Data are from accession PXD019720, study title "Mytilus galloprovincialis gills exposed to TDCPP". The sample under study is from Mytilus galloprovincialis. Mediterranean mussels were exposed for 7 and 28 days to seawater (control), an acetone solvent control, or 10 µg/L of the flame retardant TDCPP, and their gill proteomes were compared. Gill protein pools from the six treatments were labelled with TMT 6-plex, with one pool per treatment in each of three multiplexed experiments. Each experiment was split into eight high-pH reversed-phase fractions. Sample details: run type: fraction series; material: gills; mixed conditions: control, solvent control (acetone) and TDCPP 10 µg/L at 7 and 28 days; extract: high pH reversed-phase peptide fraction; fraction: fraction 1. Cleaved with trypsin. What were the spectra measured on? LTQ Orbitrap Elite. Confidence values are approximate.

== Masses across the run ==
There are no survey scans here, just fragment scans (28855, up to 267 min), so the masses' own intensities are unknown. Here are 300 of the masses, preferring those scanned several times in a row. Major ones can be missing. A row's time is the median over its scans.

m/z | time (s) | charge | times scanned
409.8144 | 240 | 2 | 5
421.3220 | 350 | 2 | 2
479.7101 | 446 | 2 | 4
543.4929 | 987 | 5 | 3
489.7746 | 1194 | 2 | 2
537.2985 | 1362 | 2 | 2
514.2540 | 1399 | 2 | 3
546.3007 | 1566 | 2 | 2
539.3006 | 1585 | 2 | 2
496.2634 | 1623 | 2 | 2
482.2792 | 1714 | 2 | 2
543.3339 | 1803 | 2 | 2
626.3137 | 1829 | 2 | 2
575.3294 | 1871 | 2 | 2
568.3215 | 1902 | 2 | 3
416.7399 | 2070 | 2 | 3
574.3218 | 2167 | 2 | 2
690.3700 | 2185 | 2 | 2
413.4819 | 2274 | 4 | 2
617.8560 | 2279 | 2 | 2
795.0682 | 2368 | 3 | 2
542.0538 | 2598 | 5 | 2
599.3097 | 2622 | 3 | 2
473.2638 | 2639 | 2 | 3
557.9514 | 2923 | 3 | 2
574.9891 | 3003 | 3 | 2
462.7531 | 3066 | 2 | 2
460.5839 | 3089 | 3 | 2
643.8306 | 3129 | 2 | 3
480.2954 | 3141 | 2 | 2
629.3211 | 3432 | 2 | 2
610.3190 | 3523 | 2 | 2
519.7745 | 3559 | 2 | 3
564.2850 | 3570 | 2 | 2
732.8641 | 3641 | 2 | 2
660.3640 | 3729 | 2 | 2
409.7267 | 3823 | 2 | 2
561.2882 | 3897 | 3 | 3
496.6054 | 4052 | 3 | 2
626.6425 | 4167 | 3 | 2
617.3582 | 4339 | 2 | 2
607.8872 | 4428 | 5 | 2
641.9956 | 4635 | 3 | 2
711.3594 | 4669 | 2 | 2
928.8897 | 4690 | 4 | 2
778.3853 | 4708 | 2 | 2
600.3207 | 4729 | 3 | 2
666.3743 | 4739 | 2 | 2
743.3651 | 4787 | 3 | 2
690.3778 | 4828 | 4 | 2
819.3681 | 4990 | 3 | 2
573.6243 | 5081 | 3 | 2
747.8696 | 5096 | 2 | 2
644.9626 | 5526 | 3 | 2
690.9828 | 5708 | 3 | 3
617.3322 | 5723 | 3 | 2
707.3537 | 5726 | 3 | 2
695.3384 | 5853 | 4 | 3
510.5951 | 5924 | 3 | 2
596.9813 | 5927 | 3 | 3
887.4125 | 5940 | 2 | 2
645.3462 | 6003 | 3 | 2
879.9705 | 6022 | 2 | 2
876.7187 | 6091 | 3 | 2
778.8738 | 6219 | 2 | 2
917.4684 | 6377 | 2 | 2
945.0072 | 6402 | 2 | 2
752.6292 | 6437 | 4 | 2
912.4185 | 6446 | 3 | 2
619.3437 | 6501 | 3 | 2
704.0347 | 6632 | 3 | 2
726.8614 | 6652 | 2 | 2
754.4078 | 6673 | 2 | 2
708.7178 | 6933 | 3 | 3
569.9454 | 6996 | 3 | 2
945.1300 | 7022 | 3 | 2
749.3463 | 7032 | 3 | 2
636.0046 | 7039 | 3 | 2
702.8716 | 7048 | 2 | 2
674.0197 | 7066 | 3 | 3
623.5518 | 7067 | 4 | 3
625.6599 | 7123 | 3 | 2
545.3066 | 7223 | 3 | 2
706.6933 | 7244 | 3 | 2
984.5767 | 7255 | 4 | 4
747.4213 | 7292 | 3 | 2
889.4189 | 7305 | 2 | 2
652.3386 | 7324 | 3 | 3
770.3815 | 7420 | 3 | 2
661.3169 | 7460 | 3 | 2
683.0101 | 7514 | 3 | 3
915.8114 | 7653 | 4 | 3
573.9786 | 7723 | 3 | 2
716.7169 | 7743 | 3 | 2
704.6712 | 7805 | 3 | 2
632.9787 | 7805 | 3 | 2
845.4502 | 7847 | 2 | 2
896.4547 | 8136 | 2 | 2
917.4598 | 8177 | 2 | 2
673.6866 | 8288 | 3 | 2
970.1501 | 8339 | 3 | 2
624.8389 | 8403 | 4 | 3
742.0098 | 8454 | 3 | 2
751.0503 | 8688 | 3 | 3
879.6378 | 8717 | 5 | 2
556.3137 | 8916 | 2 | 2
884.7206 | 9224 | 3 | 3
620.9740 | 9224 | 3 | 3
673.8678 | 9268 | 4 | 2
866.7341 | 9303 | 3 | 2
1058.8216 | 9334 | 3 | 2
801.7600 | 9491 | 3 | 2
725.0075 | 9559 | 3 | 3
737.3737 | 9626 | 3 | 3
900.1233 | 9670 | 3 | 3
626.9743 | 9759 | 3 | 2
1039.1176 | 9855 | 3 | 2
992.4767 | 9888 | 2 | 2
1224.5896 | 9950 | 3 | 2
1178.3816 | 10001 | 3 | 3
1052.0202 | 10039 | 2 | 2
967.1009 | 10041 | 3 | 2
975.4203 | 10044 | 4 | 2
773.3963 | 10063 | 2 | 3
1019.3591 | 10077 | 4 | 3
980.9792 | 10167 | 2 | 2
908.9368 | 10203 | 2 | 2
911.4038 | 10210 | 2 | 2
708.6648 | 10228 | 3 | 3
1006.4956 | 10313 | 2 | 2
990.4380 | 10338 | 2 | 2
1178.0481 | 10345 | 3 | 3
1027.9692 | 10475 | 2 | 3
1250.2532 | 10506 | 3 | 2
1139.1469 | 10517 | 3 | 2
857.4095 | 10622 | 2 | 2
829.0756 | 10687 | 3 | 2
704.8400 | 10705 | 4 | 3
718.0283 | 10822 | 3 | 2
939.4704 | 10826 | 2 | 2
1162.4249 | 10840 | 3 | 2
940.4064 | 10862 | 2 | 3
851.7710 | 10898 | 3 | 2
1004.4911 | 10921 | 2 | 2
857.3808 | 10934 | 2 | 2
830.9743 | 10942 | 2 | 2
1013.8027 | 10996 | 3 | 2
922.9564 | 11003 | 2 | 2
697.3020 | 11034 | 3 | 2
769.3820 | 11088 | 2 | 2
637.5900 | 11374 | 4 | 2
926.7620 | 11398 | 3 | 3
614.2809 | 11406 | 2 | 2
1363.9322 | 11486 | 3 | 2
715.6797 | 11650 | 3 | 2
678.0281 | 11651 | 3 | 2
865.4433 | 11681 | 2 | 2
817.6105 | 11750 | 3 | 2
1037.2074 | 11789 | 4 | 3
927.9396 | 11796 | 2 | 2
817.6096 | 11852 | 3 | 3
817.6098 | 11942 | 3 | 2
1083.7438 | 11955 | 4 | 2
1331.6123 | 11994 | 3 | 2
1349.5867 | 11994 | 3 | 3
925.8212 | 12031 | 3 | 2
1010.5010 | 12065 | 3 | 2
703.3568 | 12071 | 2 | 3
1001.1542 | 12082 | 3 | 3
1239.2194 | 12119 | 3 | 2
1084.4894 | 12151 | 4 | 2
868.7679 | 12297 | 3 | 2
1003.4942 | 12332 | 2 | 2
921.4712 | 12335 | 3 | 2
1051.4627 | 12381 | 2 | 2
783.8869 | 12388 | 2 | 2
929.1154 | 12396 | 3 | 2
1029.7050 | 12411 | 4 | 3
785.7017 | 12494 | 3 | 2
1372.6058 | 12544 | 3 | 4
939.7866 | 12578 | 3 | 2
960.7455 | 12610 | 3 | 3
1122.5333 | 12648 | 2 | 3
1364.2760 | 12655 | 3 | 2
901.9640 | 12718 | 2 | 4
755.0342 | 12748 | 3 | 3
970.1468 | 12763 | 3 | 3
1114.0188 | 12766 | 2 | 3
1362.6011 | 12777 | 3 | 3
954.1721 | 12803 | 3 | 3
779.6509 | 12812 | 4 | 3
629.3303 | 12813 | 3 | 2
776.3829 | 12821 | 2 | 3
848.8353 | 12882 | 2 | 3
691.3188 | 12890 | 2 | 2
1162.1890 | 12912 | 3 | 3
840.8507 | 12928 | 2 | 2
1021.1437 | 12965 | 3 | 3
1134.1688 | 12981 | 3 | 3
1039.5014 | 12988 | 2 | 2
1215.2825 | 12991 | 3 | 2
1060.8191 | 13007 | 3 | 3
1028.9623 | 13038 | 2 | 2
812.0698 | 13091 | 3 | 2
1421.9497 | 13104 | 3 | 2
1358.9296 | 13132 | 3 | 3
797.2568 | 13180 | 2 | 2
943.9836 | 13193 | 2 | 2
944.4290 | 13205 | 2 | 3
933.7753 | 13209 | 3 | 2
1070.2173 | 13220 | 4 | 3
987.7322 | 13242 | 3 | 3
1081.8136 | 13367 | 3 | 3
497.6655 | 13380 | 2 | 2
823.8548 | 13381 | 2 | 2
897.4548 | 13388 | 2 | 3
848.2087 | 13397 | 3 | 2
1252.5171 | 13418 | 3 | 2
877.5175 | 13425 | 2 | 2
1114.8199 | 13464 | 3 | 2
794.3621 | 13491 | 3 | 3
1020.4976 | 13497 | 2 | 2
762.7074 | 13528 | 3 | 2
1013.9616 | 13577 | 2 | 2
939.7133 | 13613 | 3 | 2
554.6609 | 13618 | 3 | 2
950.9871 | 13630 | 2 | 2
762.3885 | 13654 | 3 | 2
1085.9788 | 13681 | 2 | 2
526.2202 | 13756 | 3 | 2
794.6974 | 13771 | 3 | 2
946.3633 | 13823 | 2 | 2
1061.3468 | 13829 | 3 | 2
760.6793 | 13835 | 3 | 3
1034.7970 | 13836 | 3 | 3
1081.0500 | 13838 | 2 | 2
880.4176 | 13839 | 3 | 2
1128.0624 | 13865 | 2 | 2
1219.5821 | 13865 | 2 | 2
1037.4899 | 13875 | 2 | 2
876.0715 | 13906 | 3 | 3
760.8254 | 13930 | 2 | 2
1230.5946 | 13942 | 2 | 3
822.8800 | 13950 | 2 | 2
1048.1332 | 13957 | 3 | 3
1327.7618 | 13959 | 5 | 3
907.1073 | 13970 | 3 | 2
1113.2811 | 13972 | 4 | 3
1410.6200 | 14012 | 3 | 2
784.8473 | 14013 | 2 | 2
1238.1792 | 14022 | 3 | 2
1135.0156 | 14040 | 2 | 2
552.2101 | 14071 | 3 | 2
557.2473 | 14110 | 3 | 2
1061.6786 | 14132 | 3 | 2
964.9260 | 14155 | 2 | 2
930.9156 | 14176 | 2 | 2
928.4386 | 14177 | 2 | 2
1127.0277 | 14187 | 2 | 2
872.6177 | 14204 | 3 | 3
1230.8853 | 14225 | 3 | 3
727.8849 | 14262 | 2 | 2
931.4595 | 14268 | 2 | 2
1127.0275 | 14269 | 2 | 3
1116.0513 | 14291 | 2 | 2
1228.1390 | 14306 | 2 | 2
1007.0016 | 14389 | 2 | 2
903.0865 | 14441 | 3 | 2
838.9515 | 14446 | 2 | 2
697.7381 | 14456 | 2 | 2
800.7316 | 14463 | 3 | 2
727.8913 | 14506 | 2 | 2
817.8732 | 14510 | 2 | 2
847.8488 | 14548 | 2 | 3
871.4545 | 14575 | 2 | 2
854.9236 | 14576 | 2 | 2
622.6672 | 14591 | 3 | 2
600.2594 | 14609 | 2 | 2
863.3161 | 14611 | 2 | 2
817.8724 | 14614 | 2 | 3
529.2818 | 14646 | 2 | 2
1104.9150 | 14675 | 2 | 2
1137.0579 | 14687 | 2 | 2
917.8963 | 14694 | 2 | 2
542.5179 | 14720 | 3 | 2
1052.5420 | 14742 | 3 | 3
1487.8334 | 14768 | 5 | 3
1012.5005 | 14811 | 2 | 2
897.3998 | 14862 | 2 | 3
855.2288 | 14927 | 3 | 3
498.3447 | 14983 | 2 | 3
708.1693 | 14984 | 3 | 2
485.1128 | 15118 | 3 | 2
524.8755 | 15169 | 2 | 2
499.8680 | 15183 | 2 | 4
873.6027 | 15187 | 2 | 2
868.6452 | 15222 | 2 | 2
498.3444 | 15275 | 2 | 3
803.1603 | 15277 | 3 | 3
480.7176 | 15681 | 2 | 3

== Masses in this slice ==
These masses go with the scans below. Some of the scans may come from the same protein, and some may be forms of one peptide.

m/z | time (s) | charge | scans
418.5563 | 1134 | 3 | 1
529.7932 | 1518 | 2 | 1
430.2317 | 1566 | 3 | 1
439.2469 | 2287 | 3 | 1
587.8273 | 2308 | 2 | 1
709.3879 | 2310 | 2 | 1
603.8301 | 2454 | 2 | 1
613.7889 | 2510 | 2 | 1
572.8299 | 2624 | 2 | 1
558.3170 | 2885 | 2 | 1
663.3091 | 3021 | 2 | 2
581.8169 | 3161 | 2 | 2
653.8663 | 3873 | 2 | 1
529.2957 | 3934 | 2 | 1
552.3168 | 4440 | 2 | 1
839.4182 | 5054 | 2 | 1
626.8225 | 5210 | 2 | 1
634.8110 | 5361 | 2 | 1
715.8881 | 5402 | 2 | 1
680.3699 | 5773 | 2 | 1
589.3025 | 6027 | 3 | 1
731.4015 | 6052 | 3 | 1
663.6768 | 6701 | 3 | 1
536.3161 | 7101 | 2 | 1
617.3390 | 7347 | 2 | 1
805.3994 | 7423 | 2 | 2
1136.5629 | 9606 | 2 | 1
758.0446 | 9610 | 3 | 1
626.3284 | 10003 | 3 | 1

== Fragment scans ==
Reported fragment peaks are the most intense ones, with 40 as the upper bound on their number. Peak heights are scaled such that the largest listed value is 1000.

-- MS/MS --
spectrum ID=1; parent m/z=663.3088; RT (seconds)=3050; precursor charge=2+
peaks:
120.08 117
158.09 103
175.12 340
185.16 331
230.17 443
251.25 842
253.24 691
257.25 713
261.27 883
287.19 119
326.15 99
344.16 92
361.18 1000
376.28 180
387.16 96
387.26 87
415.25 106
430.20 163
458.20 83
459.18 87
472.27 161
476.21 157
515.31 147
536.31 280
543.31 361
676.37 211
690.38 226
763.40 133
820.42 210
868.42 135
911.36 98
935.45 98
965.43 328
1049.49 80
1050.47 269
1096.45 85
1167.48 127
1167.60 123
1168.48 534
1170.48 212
Call: [TMT6plex]-GQGAFC[Carbamidomethyl]N[Deamidated]GER
Confidence in the match: almost certain, 99%
Protein: Inositol-1-monophosphatase (MGAL_10B085758, A0A8B6HF76)
Annotated peaks:
- 120.08: Imm-F
- 158.09: y1-17
- 175.12: y1
- 230.17: cleaved tag
- 287.19: b1
- 344.16: y3-17
- 361.18: y3
- 387.26: a2
- 415.25: b2
- 458.20: y4-18
- 459.18: y4-17
- 472.27: b3
- 476.21: y4
- 515.31: a4
- 543.31: b4
- 690.38: b5
- 911.36: y8
- 965.43: b7

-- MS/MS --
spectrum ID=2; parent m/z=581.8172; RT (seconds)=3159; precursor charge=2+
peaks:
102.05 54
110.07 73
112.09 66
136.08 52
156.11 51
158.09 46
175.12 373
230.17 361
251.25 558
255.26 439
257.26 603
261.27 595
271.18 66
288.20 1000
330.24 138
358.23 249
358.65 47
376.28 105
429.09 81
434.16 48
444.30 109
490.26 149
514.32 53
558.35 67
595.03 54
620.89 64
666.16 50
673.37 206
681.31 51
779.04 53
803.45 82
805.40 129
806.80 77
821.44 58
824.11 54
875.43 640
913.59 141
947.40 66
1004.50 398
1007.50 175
Call: [TMT6plex]-QVTDSDIR
Confidence in the match: highly likely, 95%
Protein: MACPF domain-containing protein (MGAL_10B036936, A0A8B6HC62)
Annotated peaks:
- 112.09: Imm-R-17
- 158.09: y1-17
- 175.12: y1
- 230.17: cleaved tag
- 271.18: y2-17
- 288.20: y2
- 330.24: a1
- 358.23: b1
- 490.26: y4
- 558.35: b3
- 673.37: b4
- 805.40: y7
- 875.43: b6

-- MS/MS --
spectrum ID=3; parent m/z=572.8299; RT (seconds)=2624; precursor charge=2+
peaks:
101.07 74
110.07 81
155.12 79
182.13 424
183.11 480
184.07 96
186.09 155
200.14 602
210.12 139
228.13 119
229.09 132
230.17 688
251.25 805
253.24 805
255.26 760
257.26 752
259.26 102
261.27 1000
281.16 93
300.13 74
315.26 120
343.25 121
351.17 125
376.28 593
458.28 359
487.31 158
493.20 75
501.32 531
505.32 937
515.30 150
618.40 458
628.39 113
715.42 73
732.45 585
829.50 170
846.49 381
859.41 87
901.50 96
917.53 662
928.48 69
Call: QVANNIEK[TMT6plex]
Confidence in the match: almost certain, 99%
Protein: Multifunctional fusion protein (MGAL_10B087432, A0A8B6HF71)
Annotated peaks:
- 101.07: a1
- 200.14: a2
- 210.12: b2-18
- 228.13: b2
- 230.17: cleaved tag
- 281.16: b3-18
- 300.13: int(ANN)
- 376.28: y1
- 487.31: y2-18
- 505.32: y2
- 618.40: y3
- 715.42: y4-17
- 732.45: y4
- 846.49: y5
- 917.53: y6

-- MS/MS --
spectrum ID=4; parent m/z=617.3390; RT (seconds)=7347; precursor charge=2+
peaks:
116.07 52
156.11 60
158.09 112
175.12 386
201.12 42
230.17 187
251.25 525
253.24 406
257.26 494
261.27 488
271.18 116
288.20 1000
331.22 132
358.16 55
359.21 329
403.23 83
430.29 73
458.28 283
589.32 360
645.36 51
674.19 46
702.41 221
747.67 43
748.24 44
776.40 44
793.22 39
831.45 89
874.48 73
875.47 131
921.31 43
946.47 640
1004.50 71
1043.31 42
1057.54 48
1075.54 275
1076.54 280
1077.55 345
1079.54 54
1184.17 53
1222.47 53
Call: [TMT6plex]-EVMLEDLR
Confidence in the match: almost certain, 99%
Protein: EF-hand domain-containing protein (MGAL_10B074860, A0A8B6GHU1)
Annotated peaks:
- 158.09: y1-17
- 175.12: y1
- 230.17: cleaved tag
- 271.18: y2-17
- 288.20: y2
- 331.22: a1
- 358.16: int(LED)
- 359.21: b1
- 403.23: y3
- 430.29: a2
- 458.28: b2
- 589.32: b3
- 645.36: y5
- 702.41: b4
- 776.40: y6
- 831.45: b5
- 875.47: y7
- 946.47: b6

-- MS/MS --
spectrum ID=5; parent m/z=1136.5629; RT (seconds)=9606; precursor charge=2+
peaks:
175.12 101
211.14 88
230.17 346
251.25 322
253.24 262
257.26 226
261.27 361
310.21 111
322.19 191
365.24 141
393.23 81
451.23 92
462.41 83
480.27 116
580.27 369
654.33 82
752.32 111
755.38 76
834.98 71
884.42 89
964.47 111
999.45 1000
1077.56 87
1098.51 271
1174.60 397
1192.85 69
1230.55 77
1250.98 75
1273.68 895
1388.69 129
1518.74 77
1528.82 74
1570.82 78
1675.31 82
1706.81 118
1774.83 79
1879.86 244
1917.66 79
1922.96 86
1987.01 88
Call: [TMT6plex]-YSSSTEDVPIVIGDEEFR
Confidence in the match: almost certain, 99%
Protein: Multifunctional fusion protein (MGAL_10B087432, A0A8B6HF71)
Annotated peaks:
- 175.12: y1
- 211.14: int(PI)
- 230.17: cleaved tag
- 310.21: int(VPI)
- 322.19: y2
- 365.24: a1
- 393.23: b1
- 451.23: y3
- 480.27: b2
- 580.27: y4
- 654.33: b4
- 752.32: y6
- 755.38: b5
- 884.42: b6
- 964.47: y8
- 999.45: b7
- 1077.56: y9
- 1098.51: b8
- 1174.60: y10
- 1273.68: y11

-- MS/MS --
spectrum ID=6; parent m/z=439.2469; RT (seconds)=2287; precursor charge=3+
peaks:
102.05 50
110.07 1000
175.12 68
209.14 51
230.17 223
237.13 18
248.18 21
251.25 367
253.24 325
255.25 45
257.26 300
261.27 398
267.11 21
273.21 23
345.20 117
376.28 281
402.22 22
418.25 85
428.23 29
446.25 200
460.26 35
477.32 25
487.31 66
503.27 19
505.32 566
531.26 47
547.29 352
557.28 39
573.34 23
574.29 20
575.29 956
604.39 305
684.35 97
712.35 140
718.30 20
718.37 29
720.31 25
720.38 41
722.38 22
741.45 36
Call: [TMT6plex]-DTEHVEK[TMT6plex]
Confidence in the match: almost certain, 99%
Protein: methylmalonyl-CoA mutase (MGAL_10B076692, A0A8B6HIH7)
Annotated peaks:
- 102.05: Imm-E
- 110.07: Imm-H
- 209.14: int(HV-28)
- 230.17: cleaved tag
- 237.13: int(HV)
- 267.11: int(EH)
- 345.20: b1
- 376.28: y1
- 418.25: a2
- 428.23: b2-18
- 446.25: b2
- 487.31: y2-18
- 505.32: y2
- 547.29: a3
- 557.28: b3-18
- 575.29: b3
- 604.39: y3
- 684.35: a4
- 712.35: b4
- 741.45: y4

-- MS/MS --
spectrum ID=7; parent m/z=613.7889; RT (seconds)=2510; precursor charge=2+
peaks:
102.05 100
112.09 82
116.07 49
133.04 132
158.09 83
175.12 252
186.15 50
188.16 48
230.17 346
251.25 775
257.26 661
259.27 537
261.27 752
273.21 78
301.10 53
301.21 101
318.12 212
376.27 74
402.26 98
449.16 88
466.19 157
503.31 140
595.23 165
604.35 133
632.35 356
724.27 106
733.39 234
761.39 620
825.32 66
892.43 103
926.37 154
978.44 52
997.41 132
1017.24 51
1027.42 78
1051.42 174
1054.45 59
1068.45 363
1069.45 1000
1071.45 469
Call: [TMT6plex]-ATTEEMC[Carbamidomethyl]R
Confidence in the match: almost certain, 99%
Protein: Eukaryotic translation initiation factor 3 subunit C (MGAL_10B020145, A0A8B6D4L3)
Annotated peaks:
- 102.05: Imm-E
- 112.09: Imm-R-17
- 133.04: Imm-C(cam)
- 158.09: y1-17
- 175.12: y1
- 230.17: cleaved tag
- 273.21: a1
- 301.21: b1
- 318.12: y2-17
- 402.26: b2
- 449.16: y3-17
- 466.19: y3
- 503.31: b3
- 595.23: y4
- 604.35: a4
- 632.35: b4
- 724.27: y5
- 733.39: a5
- 761.39: b5
- 825.32: y6
- 892.43: b6
- 926.37: y7

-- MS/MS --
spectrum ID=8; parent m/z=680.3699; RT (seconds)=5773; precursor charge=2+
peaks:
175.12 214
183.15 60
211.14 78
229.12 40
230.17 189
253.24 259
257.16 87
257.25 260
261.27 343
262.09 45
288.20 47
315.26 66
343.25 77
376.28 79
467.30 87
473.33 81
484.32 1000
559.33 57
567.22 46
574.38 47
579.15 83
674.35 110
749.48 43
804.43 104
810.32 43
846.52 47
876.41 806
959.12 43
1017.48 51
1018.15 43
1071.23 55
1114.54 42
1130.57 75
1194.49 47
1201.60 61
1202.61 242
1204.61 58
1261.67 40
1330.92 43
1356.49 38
Call: [TMT6plex]-LSEDSDPIVR
Confidence in the match: highly likely, 95%
Protein: Serine/threonine-protein phosphatase 4 regulatory subunit 1 (MGAL_10B003090, A0A8B6GDG8)
Annotated peaks:
- 175.12: y1
- 183.15: int(PI-28)
- 211.14: int(PI)
- 230.17: cleaved tag
- 257.16: y2-17
- 315.26: a1
- 343.25: b1
- 467.30: y4-17
- 484.32: y4
- 559.33: b3
- 674.35: b4
- 876.41: b6
- 1017.48: y9

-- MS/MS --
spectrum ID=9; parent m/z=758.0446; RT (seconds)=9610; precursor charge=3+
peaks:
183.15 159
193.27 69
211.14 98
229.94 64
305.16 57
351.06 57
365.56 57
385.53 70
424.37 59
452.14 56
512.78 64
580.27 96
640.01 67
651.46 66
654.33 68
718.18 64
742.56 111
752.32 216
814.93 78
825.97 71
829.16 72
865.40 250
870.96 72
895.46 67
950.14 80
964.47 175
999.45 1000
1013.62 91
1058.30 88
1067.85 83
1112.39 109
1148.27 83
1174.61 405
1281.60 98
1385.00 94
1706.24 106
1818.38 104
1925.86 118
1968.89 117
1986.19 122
Same neutral mass as scan 5, in a different charge state and at about the same time. The peaks in common include scan 5's b4, b7, y4, y6, y8 and y10.
Call: [TMT6plex]-YSSSTEDVPIVIGDEEFR
Confidence in the match: highly likely, 90%
Protein: Multifunctional fusion protein (MGAL_10B087432, A0A8B6HF71)
Annotated peaks:
- 183.15: int(PI-28)
- 211.14: int(PI)
- 305.16: y2-17
- 580.27: y4
- 654.33: b4
- 752.32: y6
- 865.40: y7
- 964.47: y8
- 999.45: b7
- 1174.61: y10

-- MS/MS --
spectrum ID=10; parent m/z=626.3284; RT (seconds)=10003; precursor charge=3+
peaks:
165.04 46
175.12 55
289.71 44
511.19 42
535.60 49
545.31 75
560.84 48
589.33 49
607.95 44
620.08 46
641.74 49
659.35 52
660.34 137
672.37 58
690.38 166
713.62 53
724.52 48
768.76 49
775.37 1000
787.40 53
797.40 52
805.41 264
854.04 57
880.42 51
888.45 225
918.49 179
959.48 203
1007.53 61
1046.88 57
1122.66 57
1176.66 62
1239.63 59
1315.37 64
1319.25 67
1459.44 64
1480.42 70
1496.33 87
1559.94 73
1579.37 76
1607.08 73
Call: [TMT6plex]-DSLDDLALDTTLAER
Confidence in the match: almost certain, 99%
Protein: Uncharacterized protein (MGAL_10B077145, A0A8B6GH77)
Annotated peaks:
- 175.12: y1
- 545.31: b3
- 589.33: y5
- 660.34: b4
- 672.37: y6-18
- 690.38: y6
- 775.37: b5
- 787.40: y7-18
- 805.41: y7
- 888.45: b6
- 918.49: y8
- 959.48: b7

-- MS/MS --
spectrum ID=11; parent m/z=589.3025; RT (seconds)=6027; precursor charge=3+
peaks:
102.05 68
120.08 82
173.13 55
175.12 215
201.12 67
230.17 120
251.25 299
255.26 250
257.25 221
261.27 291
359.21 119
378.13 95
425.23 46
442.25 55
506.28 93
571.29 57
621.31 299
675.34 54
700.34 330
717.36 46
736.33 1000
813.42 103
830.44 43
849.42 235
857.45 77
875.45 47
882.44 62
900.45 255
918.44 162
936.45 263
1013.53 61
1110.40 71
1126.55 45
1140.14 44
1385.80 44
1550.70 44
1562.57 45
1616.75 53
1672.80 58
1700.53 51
Call: [TMT6plex]-EFDDLSIEEQRR
Confidence in the match: almost certain, 99%
Protein: Calcium-transporting ATPase (MGAL_10B034809, A0A8B6G4E0)
Annotated peaks:
- 102.05: Imm-E
- 120.08: Imm-F
- 173.13: int(LS-28)
- 175.12: y1
- 201.12: int(LS)
- 230.17: cleaved tag
- 359.21: b1
- 378.13: int(FDD)
- 442.25: y3-17
- 506.28: b2
- 571.29: y4-17
- 621.31: b3
- 700.34: y5-17
- 717.36: y5
- 736.33: b4
- 813.42: y6-17
- 830.44: y6
- 849.42: b5
- 900.45: y7-17
- 918.44: b6-18
- 936.45: b6
- 1013.53: y8-17

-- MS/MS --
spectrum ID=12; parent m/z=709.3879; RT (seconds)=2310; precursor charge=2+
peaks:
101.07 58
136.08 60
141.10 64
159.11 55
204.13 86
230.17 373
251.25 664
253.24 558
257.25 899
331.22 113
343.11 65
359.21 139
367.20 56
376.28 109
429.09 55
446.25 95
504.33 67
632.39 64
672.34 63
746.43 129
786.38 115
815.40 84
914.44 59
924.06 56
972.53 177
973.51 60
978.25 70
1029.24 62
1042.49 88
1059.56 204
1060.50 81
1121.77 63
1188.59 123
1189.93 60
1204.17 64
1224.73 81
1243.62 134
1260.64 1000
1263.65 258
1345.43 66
Call: [TMT6plex]-ESPENQQK[TMT6plex]
Confidence in the match: almost certain, 99%
Protein: RRM domain-containing protein (MGAL_10B085286, A0A8B6DTR2)
Annotated peaks:
- 101.07: Imm-Q
- 230.17: cleaved tag
- 331.22: a1
- 359.21: b1
- 376.28: y1
- 446.25: b2
- 504.33: y2
- 632.39: y3
- 672.34: b4
- 746.43: y4
- 786.38: b5
- 914.44: b6
- 972.53: y6
- 1042.49: b7
- 1059.56: y7

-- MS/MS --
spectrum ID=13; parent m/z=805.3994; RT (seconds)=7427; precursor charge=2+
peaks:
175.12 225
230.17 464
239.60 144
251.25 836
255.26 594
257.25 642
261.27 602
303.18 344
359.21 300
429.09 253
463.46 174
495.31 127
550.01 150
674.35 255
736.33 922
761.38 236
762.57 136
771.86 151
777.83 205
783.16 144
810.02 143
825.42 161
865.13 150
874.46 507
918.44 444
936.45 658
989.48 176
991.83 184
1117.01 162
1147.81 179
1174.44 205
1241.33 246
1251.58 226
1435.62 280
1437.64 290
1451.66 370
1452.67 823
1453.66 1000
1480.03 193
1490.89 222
Against scan 11, this peptide measures about 156.10 Da lighter. Shared peaks include that scan's b1, b4, b6 and y1. Shifted by that mass: scan 11's y6 to 674.35 (y5 here).
Call: [TMT6plex]-EFDDLSIEEQR
Confidence in the match: almost certain, 99%
Protein: Calcium-transporting ATPase (MGAL_10B034809, A0A8B6G4E0)
Annotated peaks:
- 175.12: y1
- 230.17: cleaved tag
- 303.18: y2
- 359.21: b1
- 674.35: y5
- 736.33: b4
- 761.38: y6
- 874.46: y7
- 918.44: b6-18
- 936.45: b6
- 989.48: y8
- 1251.58: y10

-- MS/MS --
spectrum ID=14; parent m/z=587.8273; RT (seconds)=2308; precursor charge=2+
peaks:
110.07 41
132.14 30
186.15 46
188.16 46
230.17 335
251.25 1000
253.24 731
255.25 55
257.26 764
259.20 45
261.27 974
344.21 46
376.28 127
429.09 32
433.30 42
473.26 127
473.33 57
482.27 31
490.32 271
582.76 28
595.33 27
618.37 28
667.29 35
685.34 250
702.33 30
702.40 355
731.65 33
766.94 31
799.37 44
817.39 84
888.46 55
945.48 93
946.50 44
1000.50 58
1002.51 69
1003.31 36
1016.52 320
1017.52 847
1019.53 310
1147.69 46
Call: [TMT6plex]-GGEPDGGK[TMT6plex]
Confidence in the match: almost certain, 99%
Protein: Myosin I (MGAL_10B069192, A0A8B6C3L8)
Annotated peaks:
- 230.17: cleaved tag
- 259.20: a1
- 344.21: b2
- 376.28: y1
- 433.30: y2
- 473.26: b3
- 490.32: y3
- 685.34: b5
- 702.40: y5
- 799.37: b7
- 888.46: y7

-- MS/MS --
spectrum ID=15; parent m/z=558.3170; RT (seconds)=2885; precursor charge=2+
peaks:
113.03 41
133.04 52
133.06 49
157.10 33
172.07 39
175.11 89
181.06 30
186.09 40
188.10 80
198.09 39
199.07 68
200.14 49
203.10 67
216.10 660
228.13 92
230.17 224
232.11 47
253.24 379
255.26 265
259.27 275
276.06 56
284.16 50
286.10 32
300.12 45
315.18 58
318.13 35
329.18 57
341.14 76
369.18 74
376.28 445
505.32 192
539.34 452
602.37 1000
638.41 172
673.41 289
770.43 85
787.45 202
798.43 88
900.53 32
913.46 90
Call: TNINAPEK[TMT6plex]
Confidence in the match: almost certain, 99%
Protein: Uncharacterized protein (MGAL_10B048345, A0A8B6EE40)
Annotated peaks:
- 186.09: int(NA)
- 188.10: a2
- 198.09: b2-18
- 199.07: b2-17
- 200.14: int(NI-28)
- 216.10: b2
- 228.13: int(NI)
- 230.17: cleaved tag
- 329.18: b3
- 376.28: y1
- 505.32: y2
- 602.37: y3
- 673.41: y4
- 770.43: y5-17
- 787.45: y5
- 900.53: y6

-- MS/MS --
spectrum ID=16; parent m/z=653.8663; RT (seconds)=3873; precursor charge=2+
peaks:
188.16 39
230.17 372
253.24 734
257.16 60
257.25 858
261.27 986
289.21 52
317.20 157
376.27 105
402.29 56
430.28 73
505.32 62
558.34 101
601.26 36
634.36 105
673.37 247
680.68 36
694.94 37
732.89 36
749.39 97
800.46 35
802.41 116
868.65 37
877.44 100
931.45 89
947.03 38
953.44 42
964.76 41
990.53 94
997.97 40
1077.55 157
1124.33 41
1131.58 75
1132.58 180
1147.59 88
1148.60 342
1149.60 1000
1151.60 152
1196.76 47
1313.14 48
Call: [TMT6plex]-SIQDEEK[TMT6plex]
Confidence in the match: about even, 45%
Also possible: [TMT6plex]-SIDQEEK[TMT6plex] - less likely, 30%
Annotated peaks for the first candidate:
- 230.17: cleaved tag
- 289.21: a1
- 317.20: b1
- 376.27: y1
- 402.29: a2
- 430.28: b2
- 505.32: y2
- 558.34: b3
- 634.36: y3
- 673.37: b4
- 749.39: y4
- 802.41: b5
- 877.44: y5
- 931.45: b6
- 990.53: y6

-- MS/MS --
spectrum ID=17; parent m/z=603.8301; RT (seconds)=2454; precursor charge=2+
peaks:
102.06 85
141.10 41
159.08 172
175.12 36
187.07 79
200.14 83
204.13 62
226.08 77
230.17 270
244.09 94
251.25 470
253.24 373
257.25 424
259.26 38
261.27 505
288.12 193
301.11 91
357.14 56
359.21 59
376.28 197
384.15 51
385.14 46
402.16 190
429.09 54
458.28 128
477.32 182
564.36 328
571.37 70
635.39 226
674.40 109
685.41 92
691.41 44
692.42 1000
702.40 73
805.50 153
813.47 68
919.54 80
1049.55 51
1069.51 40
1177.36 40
Call: TGENIGASTK[TMT6plex]
Confidence in the match: almost certain, 99%
Protein: PLAT domain-containing protein (MGAL_10B034120, A0A8B6ER29)
Annotated peaks:
- 102.06: Imm-E
- 159.08: b2
- 187.07: int(GE)
- 226.08: int(EN-18)
- 230.17: cleaved tag
- 244.09: int(EN)
- 288.12: b3
- 301.11: int(GEN)
- 376.28: y1
- 384.15: b4-18
- 385.14: b4-17
- 402.16: b4
- 477.32: y2
- 564.36: y3
- 635.39: y4
- 674.40: y5-18
- 692.42: y5
- 805.50: y6
- 919.54: y7

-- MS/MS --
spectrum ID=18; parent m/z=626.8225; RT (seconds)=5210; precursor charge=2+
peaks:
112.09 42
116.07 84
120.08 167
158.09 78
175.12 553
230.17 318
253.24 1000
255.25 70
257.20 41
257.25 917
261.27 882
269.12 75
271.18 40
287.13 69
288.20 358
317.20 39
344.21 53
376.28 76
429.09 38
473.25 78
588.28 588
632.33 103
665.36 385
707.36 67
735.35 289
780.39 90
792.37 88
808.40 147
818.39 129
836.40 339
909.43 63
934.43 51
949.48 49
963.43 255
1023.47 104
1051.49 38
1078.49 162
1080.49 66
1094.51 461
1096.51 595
Call: [TMT6plex]-NEDFTIER
Confidence in the match: almost certain, 99%
Protein: EF-hand domain-containing protein (MGAL_10B074860, A0A8B6GHU1)
Annotated peaks:
- 112.09: Imm-R-17
- 120.08: Imm-F
- 158.09: y1-17
- 175.12: y1
- 230.17: cleaved tag
- 287.13: y2-17
- 344.21: b1
- 473.25: b2
- 588.28: b3
- 665.36: y5
- 707.36: a4
- 735.35: b4
- 780.39: y6
- 808.40: a5
- 818.39: b5-18
- 836.40: b5
- 909.43: y7
- 949.48: b6

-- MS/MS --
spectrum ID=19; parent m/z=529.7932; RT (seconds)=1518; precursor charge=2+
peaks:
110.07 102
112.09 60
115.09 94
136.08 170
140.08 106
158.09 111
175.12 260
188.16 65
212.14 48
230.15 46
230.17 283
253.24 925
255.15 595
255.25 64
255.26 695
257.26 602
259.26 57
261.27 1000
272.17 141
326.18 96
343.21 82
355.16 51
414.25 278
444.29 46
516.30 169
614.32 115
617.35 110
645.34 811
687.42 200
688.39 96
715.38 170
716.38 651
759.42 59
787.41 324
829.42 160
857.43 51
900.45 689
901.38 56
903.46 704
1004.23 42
Call: [TMT6plex]-NTAEAAPR
Confidence in the match: almost certain, 99%
Protein: Beta-hexosaminidase (MGAL_10B046843, A0A8B6FAD1)
Annotated peaks:
- 112.09: Imm-R-17
- 158.09: y1-17
- 175.12: y1
- 230.17: cleaved tag
- 255.15: y2-17
- 272.17: y2
- 326.18: y3-17
- 343.21: y3
- 414.25: y4
- 516.30: b3
- 614.32: y6
- 617.35: a4
- 645.34: b4
- 688.39: a5
- 715.38: y7
- 716.38: b5
- 759.42: a6
- 787.41: b6

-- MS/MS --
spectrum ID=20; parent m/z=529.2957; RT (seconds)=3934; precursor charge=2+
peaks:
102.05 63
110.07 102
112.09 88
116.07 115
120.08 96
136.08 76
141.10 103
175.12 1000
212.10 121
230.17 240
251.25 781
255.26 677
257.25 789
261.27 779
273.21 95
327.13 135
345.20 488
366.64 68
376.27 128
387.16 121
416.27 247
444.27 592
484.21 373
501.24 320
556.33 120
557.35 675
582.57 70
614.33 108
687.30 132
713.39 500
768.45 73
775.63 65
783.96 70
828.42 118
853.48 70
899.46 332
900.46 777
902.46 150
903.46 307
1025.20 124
Call: [TMT6plex]-DVLPNDR
Confidence in the match: more likely than not, 80%
Protein: Tripeptidyl-peptidase 2 (MGAL_10B047648, A0A8B6H8W7), if the peptide is right
Annotated peaks:
- 112.09: Imm-R-17
- 175.12: y1
- 230.17: cleaved tag
- 327.13: int(PND)
- 345.20: b1
- 387.16: y3-17
- 416.27: a2
- 444.27: b2
- 484.21: y4-17
- 501.24: y4
- 557.35: b3
- 614.33: y5
- 713.39: y6
- 768.45: b5

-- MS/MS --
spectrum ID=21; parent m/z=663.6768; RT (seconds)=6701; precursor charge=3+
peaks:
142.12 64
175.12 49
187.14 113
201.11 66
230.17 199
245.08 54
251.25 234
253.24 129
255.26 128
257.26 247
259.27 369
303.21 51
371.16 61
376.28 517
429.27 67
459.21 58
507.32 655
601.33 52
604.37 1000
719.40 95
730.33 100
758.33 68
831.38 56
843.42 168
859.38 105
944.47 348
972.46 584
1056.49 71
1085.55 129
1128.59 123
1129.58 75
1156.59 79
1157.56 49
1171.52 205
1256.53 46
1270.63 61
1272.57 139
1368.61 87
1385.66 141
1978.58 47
Call: LTDEIRDEIANDPMK[TMT6plex]
Confidence in the match: almost certain, 99%
Protein: EF-hand domain-containing protein (MGAL_10B074860, A0A8B6GHU1)
Annotated peaks:
- 187.14: a2
- 230.17: cleaved tag
- 245.08: int(DE)
- 376.28: y1
- 459.21: b4
- 507.32: y2
- 604.37: y3
- 719.40: y4
- 843.42: b7
- 944.47: a8
- 972.46: b8
- 1085.55: b9
- 1128.59: y8-18
- 1129.58: y8-17
- 1156.59: b10
- 1270.63: b11
- 1385.66: b12

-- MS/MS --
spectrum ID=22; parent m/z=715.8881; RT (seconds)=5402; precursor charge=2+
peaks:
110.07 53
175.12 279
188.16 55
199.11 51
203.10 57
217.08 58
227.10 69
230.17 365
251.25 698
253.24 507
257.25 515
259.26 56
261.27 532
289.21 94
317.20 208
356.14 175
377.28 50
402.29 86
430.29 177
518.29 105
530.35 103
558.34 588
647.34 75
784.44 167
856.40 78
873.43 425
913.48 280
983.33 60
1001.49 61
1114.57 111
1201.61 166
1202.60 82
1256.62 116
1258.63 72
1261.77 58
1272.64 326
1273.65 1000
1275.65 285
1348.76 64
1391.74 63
Call: [TMT6plex]-SLQPEEITER
Confidence in the match: almost certain, 99%
Protein: Acyl carrier protein (MGAL_10B071797, A0A8B6CIW7)
Annotated peaks:
- 175.12: y1
- 230.17: cleaved tag
- 289.21: a1
- 317.20: b1
- 356.14: int(PEE)
- 402.29: a2
- 430.29: b2
- 518.29: y4
- 530.35: a3
- 558.34: b3
- 647.34: y5
- 784.44: b5
- 856.40: y7-17
- 873.43: y7
- 913.48: b6
- 1001.49: y8
- 1114.57: y9

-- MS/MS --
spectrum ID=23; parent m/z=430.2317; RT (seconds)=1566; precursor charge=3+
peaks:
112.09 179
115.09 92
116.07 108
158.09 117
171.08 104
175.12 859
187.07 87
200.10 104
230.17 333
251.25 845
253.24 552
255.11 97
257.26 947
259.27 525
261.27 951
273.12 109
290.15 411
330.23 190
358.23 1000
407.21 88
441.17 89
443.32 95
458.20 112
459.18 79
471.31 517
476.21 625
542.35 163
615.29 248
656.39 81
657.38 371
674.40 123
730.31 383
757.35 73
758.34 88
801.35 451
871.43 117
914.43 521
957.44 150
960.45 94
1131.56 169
Call: [TMT6plex]-QLADRGEDR
Confidence in the match: almost certain, 99%
Protein: EF-hand domain-containing protein (MGAL_10B074860, A0A8B6GHU1)
Annotated peaks:
- 112.09: Imm-R-17
- 158.09: y1-17
- 175.12: y1
- 187.07: int(AD)
- 230.17: cleaved tag
- 273.12: y2-17
- 290.15: y2
- 330.23: a1
- 358.23: b1
- 443.32: a2
- 458.20: y4-18
- 459.18: y4-17
- 471.31: b2
- 476.21: y4
- 542.35: b3
- 615.29: y5-17
- 657.38: b4
- 730.31: y6-17
- 801.35: y7-17
- 914.43: y8-17

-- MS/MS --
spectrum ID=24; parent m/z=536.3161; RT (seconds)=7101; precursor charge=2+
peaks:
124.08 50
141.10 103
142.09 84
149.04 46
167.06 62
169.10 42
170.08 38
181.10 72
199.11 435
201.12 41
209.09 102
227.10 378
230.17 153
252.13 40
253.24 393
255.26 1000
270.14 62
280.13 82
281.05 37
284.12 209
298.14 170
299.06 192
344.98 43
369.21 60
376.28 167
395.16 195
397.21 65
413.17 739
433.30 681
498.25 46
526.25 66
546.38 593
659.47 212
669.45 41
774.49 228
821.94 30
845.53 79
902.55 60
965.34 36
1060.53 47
Call: [Acetyl]-SPAVTPTK[TMT6plex]
Confidence in the match: almost certain, 99%
Protein: BAT2 N-terminal domain-containing protein (MGAL_10B025480, A0A8B6FTL8)
Annotated peaks:
- 199.11: a2
- 209.09: b2-18
- 227.10: b2
- 230.17: cleaved tag
- 270.14: a3
- 280.13: b3-18
- 298.14: b3
- 369.21: a4
- 376.28: y1
- 397.21: b4
- 498.25: b5
- 774.49: y5
- 845.53: y6

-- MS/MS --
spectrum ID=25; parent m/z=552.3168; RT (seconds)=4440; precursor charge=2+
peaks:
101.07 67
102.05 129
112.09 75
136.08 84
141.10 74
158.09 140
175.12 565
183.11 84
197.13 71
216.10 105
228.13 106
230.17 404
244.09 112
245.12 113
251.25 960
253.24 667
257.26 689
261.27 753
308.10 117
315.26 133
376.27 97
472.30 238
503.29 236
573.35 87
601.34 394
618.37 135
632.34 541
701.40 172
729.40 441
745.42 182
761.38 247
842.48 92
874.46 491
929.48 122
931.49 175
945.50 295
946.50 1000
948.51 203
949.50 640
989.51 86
Call: [TMT6plex]-IEEQLSR
Confidence in the match: almost certain, 99%
Protein: dolichyl-diphosphooligosaccharide--protein glycotransferase (MGAL_10B040928, A0A8B6GD52)
Annotated peaks:
- 101.07: Imm-Q
- 102.05: Imm-E
- 112.09: Imm-R-17
- 158.09: y1-17
- 175.12: y1
- 230.17: cleaved tag
- 245.12: y2-17
- 315.26: a1
- 472.30: b2
- 503.29: y4
- 573.35: a3
- 601.34: b3
- 632.34: y5
- 701.40: a4
- 729.40: b4
- 761.38: y6
- 842.48: b5

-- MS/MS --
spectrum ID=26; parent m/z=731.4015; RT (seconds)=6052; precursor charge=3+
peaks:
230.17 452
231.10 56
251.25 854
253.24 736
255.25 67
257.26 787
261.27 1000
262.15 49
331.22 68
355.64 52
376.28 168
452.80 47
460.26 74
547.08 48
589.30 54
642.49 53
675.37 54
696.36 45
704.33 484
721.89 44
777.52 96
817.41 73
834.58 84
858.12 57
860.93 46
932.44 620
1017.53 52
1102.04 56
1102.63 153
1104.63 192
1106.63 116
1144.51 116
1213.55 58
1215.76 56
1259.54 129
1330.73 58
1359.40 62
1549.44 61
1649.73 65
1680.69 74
Call: [TMT6plex]-TEEDIDPDDVTK[TMT6plex]K[TMT6plex]
Confidence in the match: almost certain, 99%
Protein: Drebrin-like protein (MGAL_10B017490, A0A8B6H197)
Annotated peaks:
- 230.17: cleaved tag
- 331.22: b1
- 376.28: y1
- 460.26: b2
- 589.30: b3
- 704.33: b4
- 817.41: b5
- 834.58: y3
- 932.44: b6
- 1144.51: b8
- 1259.54: b9

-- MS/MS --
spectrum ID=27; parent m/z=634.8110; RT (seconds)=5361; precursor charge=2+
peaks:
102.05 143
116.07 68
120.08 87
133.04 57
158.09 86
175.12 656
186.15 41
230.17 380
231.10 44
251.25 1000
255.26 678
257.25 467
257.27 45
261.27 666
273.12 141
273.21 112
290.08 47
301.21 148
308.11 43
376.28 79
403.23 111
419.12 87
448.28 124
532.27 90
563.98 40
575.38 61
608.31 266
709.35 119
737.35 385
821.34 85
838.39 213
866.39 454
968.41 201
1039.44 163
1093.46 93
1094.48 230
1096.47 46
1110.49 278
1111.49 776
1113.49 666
Call: [TMT6plex]-AFC[Carbamidomethyl]EEIDR
Confidence in the match: almost certain, 99%
Protein: Uncharacterized protein (MGAL_10B048345, A0A8B6EE40)
Annotated peaks:
- 102.05: Imm-E
- 120.08: Imm-F
- 133.04: Imm-C(cam)
- 158.09: y1-17
- 175.12: y1
- 230.17: cleaved tag
- 273.12: y2-17
- 273.21: a1
- 301.21: b1
- 403.23: y3
- 419.12: int(C[Carbamidomethyl]EE)
- 448.28: b2
- 532.27: y4
- 608.31: b3
- 709.35: a4
- 737.35: b4
- 821.34: y6
- 838.39: a5
- 866.39: b5
- 968.41: y7

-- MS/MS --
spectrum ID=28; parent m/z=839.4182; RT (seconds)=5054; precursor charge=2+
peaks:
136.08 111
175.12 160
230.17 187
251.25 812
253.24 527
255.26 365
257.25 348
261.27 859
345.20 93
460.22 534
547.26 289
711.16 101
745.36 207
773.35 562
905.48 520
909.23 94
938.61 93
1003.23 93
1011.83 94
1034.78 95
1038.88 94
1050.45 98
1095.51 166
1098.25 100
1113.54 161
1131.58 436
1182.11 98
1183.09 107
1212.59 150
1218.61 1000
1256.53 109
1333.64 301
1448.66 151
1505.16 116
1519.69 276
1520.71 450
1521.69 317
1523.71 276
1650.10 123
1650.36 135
Call: [TMT6plex]-DDSPEPVGSVYQR
Confidence in the match: almost certain, 99%
Protein: Drebrin-like protein (MGAL_10B017490, A0A8B6H197)
Annotated peaks:
- 136.08: Imm-Y
- 175.12: y1
- 230.17: cleaved tag
- 345.20: b1
- 460.22: b2
- 547.26: b3
- 745.36: a5
- 773.35: b5
- 905.48: y8
- 1095.51: b9-18
- 1113.54: b9
- 1131.58: y10
- 1212.59: b10
- 1218.61: y11
- 1333.64: y12

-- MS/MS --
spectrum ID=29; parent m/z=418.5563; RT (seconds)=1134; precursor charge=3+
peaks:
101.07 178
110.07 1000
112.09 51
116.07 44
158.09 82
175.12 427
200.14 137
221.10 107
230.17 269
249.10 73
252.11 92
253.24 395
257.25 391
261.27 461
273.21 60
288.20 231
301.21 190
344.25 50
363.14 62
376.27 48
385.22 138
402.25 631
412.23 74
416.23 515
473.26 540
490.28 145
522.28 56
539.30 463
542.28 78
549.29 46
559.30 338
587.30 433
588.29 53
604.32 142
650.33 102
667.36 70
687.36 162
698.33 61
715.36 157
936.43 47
Call: [TMT6plex]-ADGNQHNLR
Confidence in the match: almost certain, 99%
Protein: Importin N-terminal domain-containing protein (MGAL_10B008018, A0A8B6EVV6)
Annotated peaks:
- 101.07: Imm-Q
- 110.07: Imm-H
- 112.09: Imm-R-17
- 158.09: y1-17
- 175.12: y1
- 230.17: cleaved tag
- 252.11: int(HN)
- 273.21: a1
- 288.20: y2
- 301.21: b1
- 385.22: y3-17
- 402.25: y3
- 416.23: b2
- 473.26: b3
- 522.28: y4-17
- 539.30: y4
- 559.30: a4
- 587.30: b4
- 650.33: y5-17
- 667.36: y5
- 687.36: a5
- 698.33: b5-17
- 715.36: b5
- 936.43: y8-17

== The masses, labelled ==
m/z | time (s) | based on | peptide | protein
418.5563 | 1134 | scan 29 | [TMT6plex]-ADGNQHNLR | Importin N-terminal domain-containing protein (A0A8B6EVV6)
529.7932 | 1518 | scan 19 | [TMT6plex]-NTAEAAPR | Beta-hexosaminidase (A0A8B6FAD1)
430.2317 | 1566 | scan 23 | [TMT6plex]-QLADRGEDR | EF-hand domain-containing protein (A0A8B6GHU1)
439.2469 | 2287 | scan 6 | [TMT6plex]-DTEHVEK[TMT6plex] | methylmalonyl-CoA mutase (A0A8B6HIH7)
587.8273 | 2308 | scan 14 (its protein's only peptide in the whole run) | [TMT6plex]-GGEPDGGK[TMT6plex] | Myosin I (A0A8B6C3L8) (rests on one peptide)
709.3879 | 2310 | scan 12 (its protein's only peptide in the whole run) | [TMT6plex]-ESPENQQK[TMT6plex] | RRM domain-containing protein (A0A8B6DTR2) (rests on one peptide)
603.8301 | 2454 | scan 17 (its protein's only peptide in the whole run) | TGENIGASTK[TMT6plex] | PLAT domain-containing protein (A0A8B6ER29) (rests on one peptide)
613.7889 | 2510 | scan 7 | [TMT6plex]-ATTEEMC[Carbamidomethyl]R | Eukaryotic translation initiation factor 3 subunit C (A0A8B6D4L3)
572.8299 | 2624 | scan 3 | QVANNIEK[TMT6plex] | Multifunctional fusion protein (A0A8B6HF71)
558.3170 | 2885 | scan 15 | TNINAPEK[TMT6plex] | Uncharacterized protein (A0A8B6EE40)
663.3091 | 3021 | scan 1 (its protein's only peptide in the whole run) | [TMT6plex]-GQGAFC[Carbamidomethyl]N[Deamidated]GER | Inositol-1-monophosphatase (A0A8B6HF76) (rests on one peptide)
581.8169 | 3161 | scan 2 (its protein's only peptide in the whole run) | [TMT6plex]-QVTDSDIR | MACPF domain-containing protein (A0A8B6HC62) (rests on one peptide)
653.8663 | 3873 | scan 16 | [TMT6plex]-SIQDEEK[TMT6plex] (only a guess) | -
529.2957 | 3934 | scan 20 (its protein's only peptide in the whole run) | [TMT6plex]-DVLPNDR (uncertain) | Tripeptidyl-peptidase 2 (A0A8B6H8W7), if the peptide is right (rests on one peptide)
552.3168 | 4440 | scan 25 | [TMT6plex]-IEEQLSR | dolichyl-diphosphooligosaccharide--protein glycotransferase (A0A8B6GD52)
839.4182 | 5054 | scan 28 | [TMT6plex]-DDSPEPVGSVYQR | Drebrin-like protein (A0A8B6H197)
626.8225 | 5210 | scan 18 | [TMT6plex]-NEDFTIER | EF-hand domain-containing protein (A0A8B6GHU1)
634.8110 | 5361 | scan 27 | [TMT6plex]-AFC[Carbamidomethyl]EEIDR | Uncharacterized protein (A0A8B6EE40)
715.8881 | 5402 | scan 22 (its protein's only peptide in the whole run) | [TMT6plex]-SLQPEEITER | Acyl carrier protein (A0A8B6CIW7) (rests on one peptide)
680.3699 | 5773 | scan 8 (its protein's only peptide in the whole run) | [TMT6plex]-LSEDSDPIVR | Serine/threonine-protein phosphatase 4 regulatory subunit 1 (A0A8B6GDG8) (rests on one peptide)
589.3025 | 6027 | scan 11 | [TMT6plex]-EFDDLSIEEQRR | Calcium-transporting ATPase (A0A8B6G4E0)
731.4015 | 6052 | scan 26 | [TMT6plex]-TEEDIDPDDVTK[TMT6plex]K[TMT6plex] | Drebrin-like protein (A0A8B6H197)
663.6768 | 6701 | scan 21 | LTDEIRDEIANDPMK[TMT6plex] | EF-hand domain-containing protein (A0A8B6GHU1)
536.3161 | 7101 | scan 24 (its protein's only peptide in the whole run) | [Acetyl]-SPAVTPTK[TMT6plex] | BAT2 N-terminal domain-containing protein (A0A8B6FTL8) (rests on one peptide)
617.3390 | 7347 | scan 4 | [TMT6plex]-EVMLEDLR | EF-hand domain-containing protein (A0A8B6GHU1)
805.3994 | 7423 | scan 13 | [TMT6plex]-EFDDLSIEEQR | Calcium-transporting ATPase (A0A8B6G4E0)
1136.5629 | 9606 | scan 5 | [TMT6plex]-YSSSTEDVPIVIGDEEFR | Multifunctional fusion protein (A0A8B6HF71)
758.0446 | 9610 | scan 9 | [TMT6plex]-YSSSTEDVPIVIGDEEFR | Multifunctional fusion protein (A0A8B6HF71)
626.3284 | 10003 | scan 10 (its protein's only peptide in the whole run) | [TMT6plex]-DSLDDLALDTTLAER | Uncharacterized protein (A0A8B6GH77) (rests on one peptide)

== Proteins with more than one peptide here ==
- Scans 3, 5 and 9: 2 peptides of Multifunctional fusion protein (MGAL_10B087432, A0A8B6HF71). These scans cover residues 63-80 and 305-312 of its 557 residues.
- Scans 4, 18, 21 and 23: 4 peptides of EF-hand domain-containing protein (MGAL_10B074860, A0A8B6GHU1). These scans cover residues 92-100, 386-393, 399-406 and 430-444 of its 558 residues.
- Scans 11 and 13: 2 peptides of Calcium-transporting ATPase (MGAL_10B034809, A0A8B6G4E0). These scans cover residues 657-668 of its 1020 residues.
- Scans 15 and 27: 2 peptides of Uncharacterized protein (MGAL_10B048345, A0A8B6EE40). These scans cover residues 275-282 and 653-660 of its 1121 residues.
- Scans 26 and 28: 2 peptides of Drebrin-like protein (MGAL_10B017490, A0A8B6H197). These scans cover residues 119-131 and 151-163 of its 547 residues.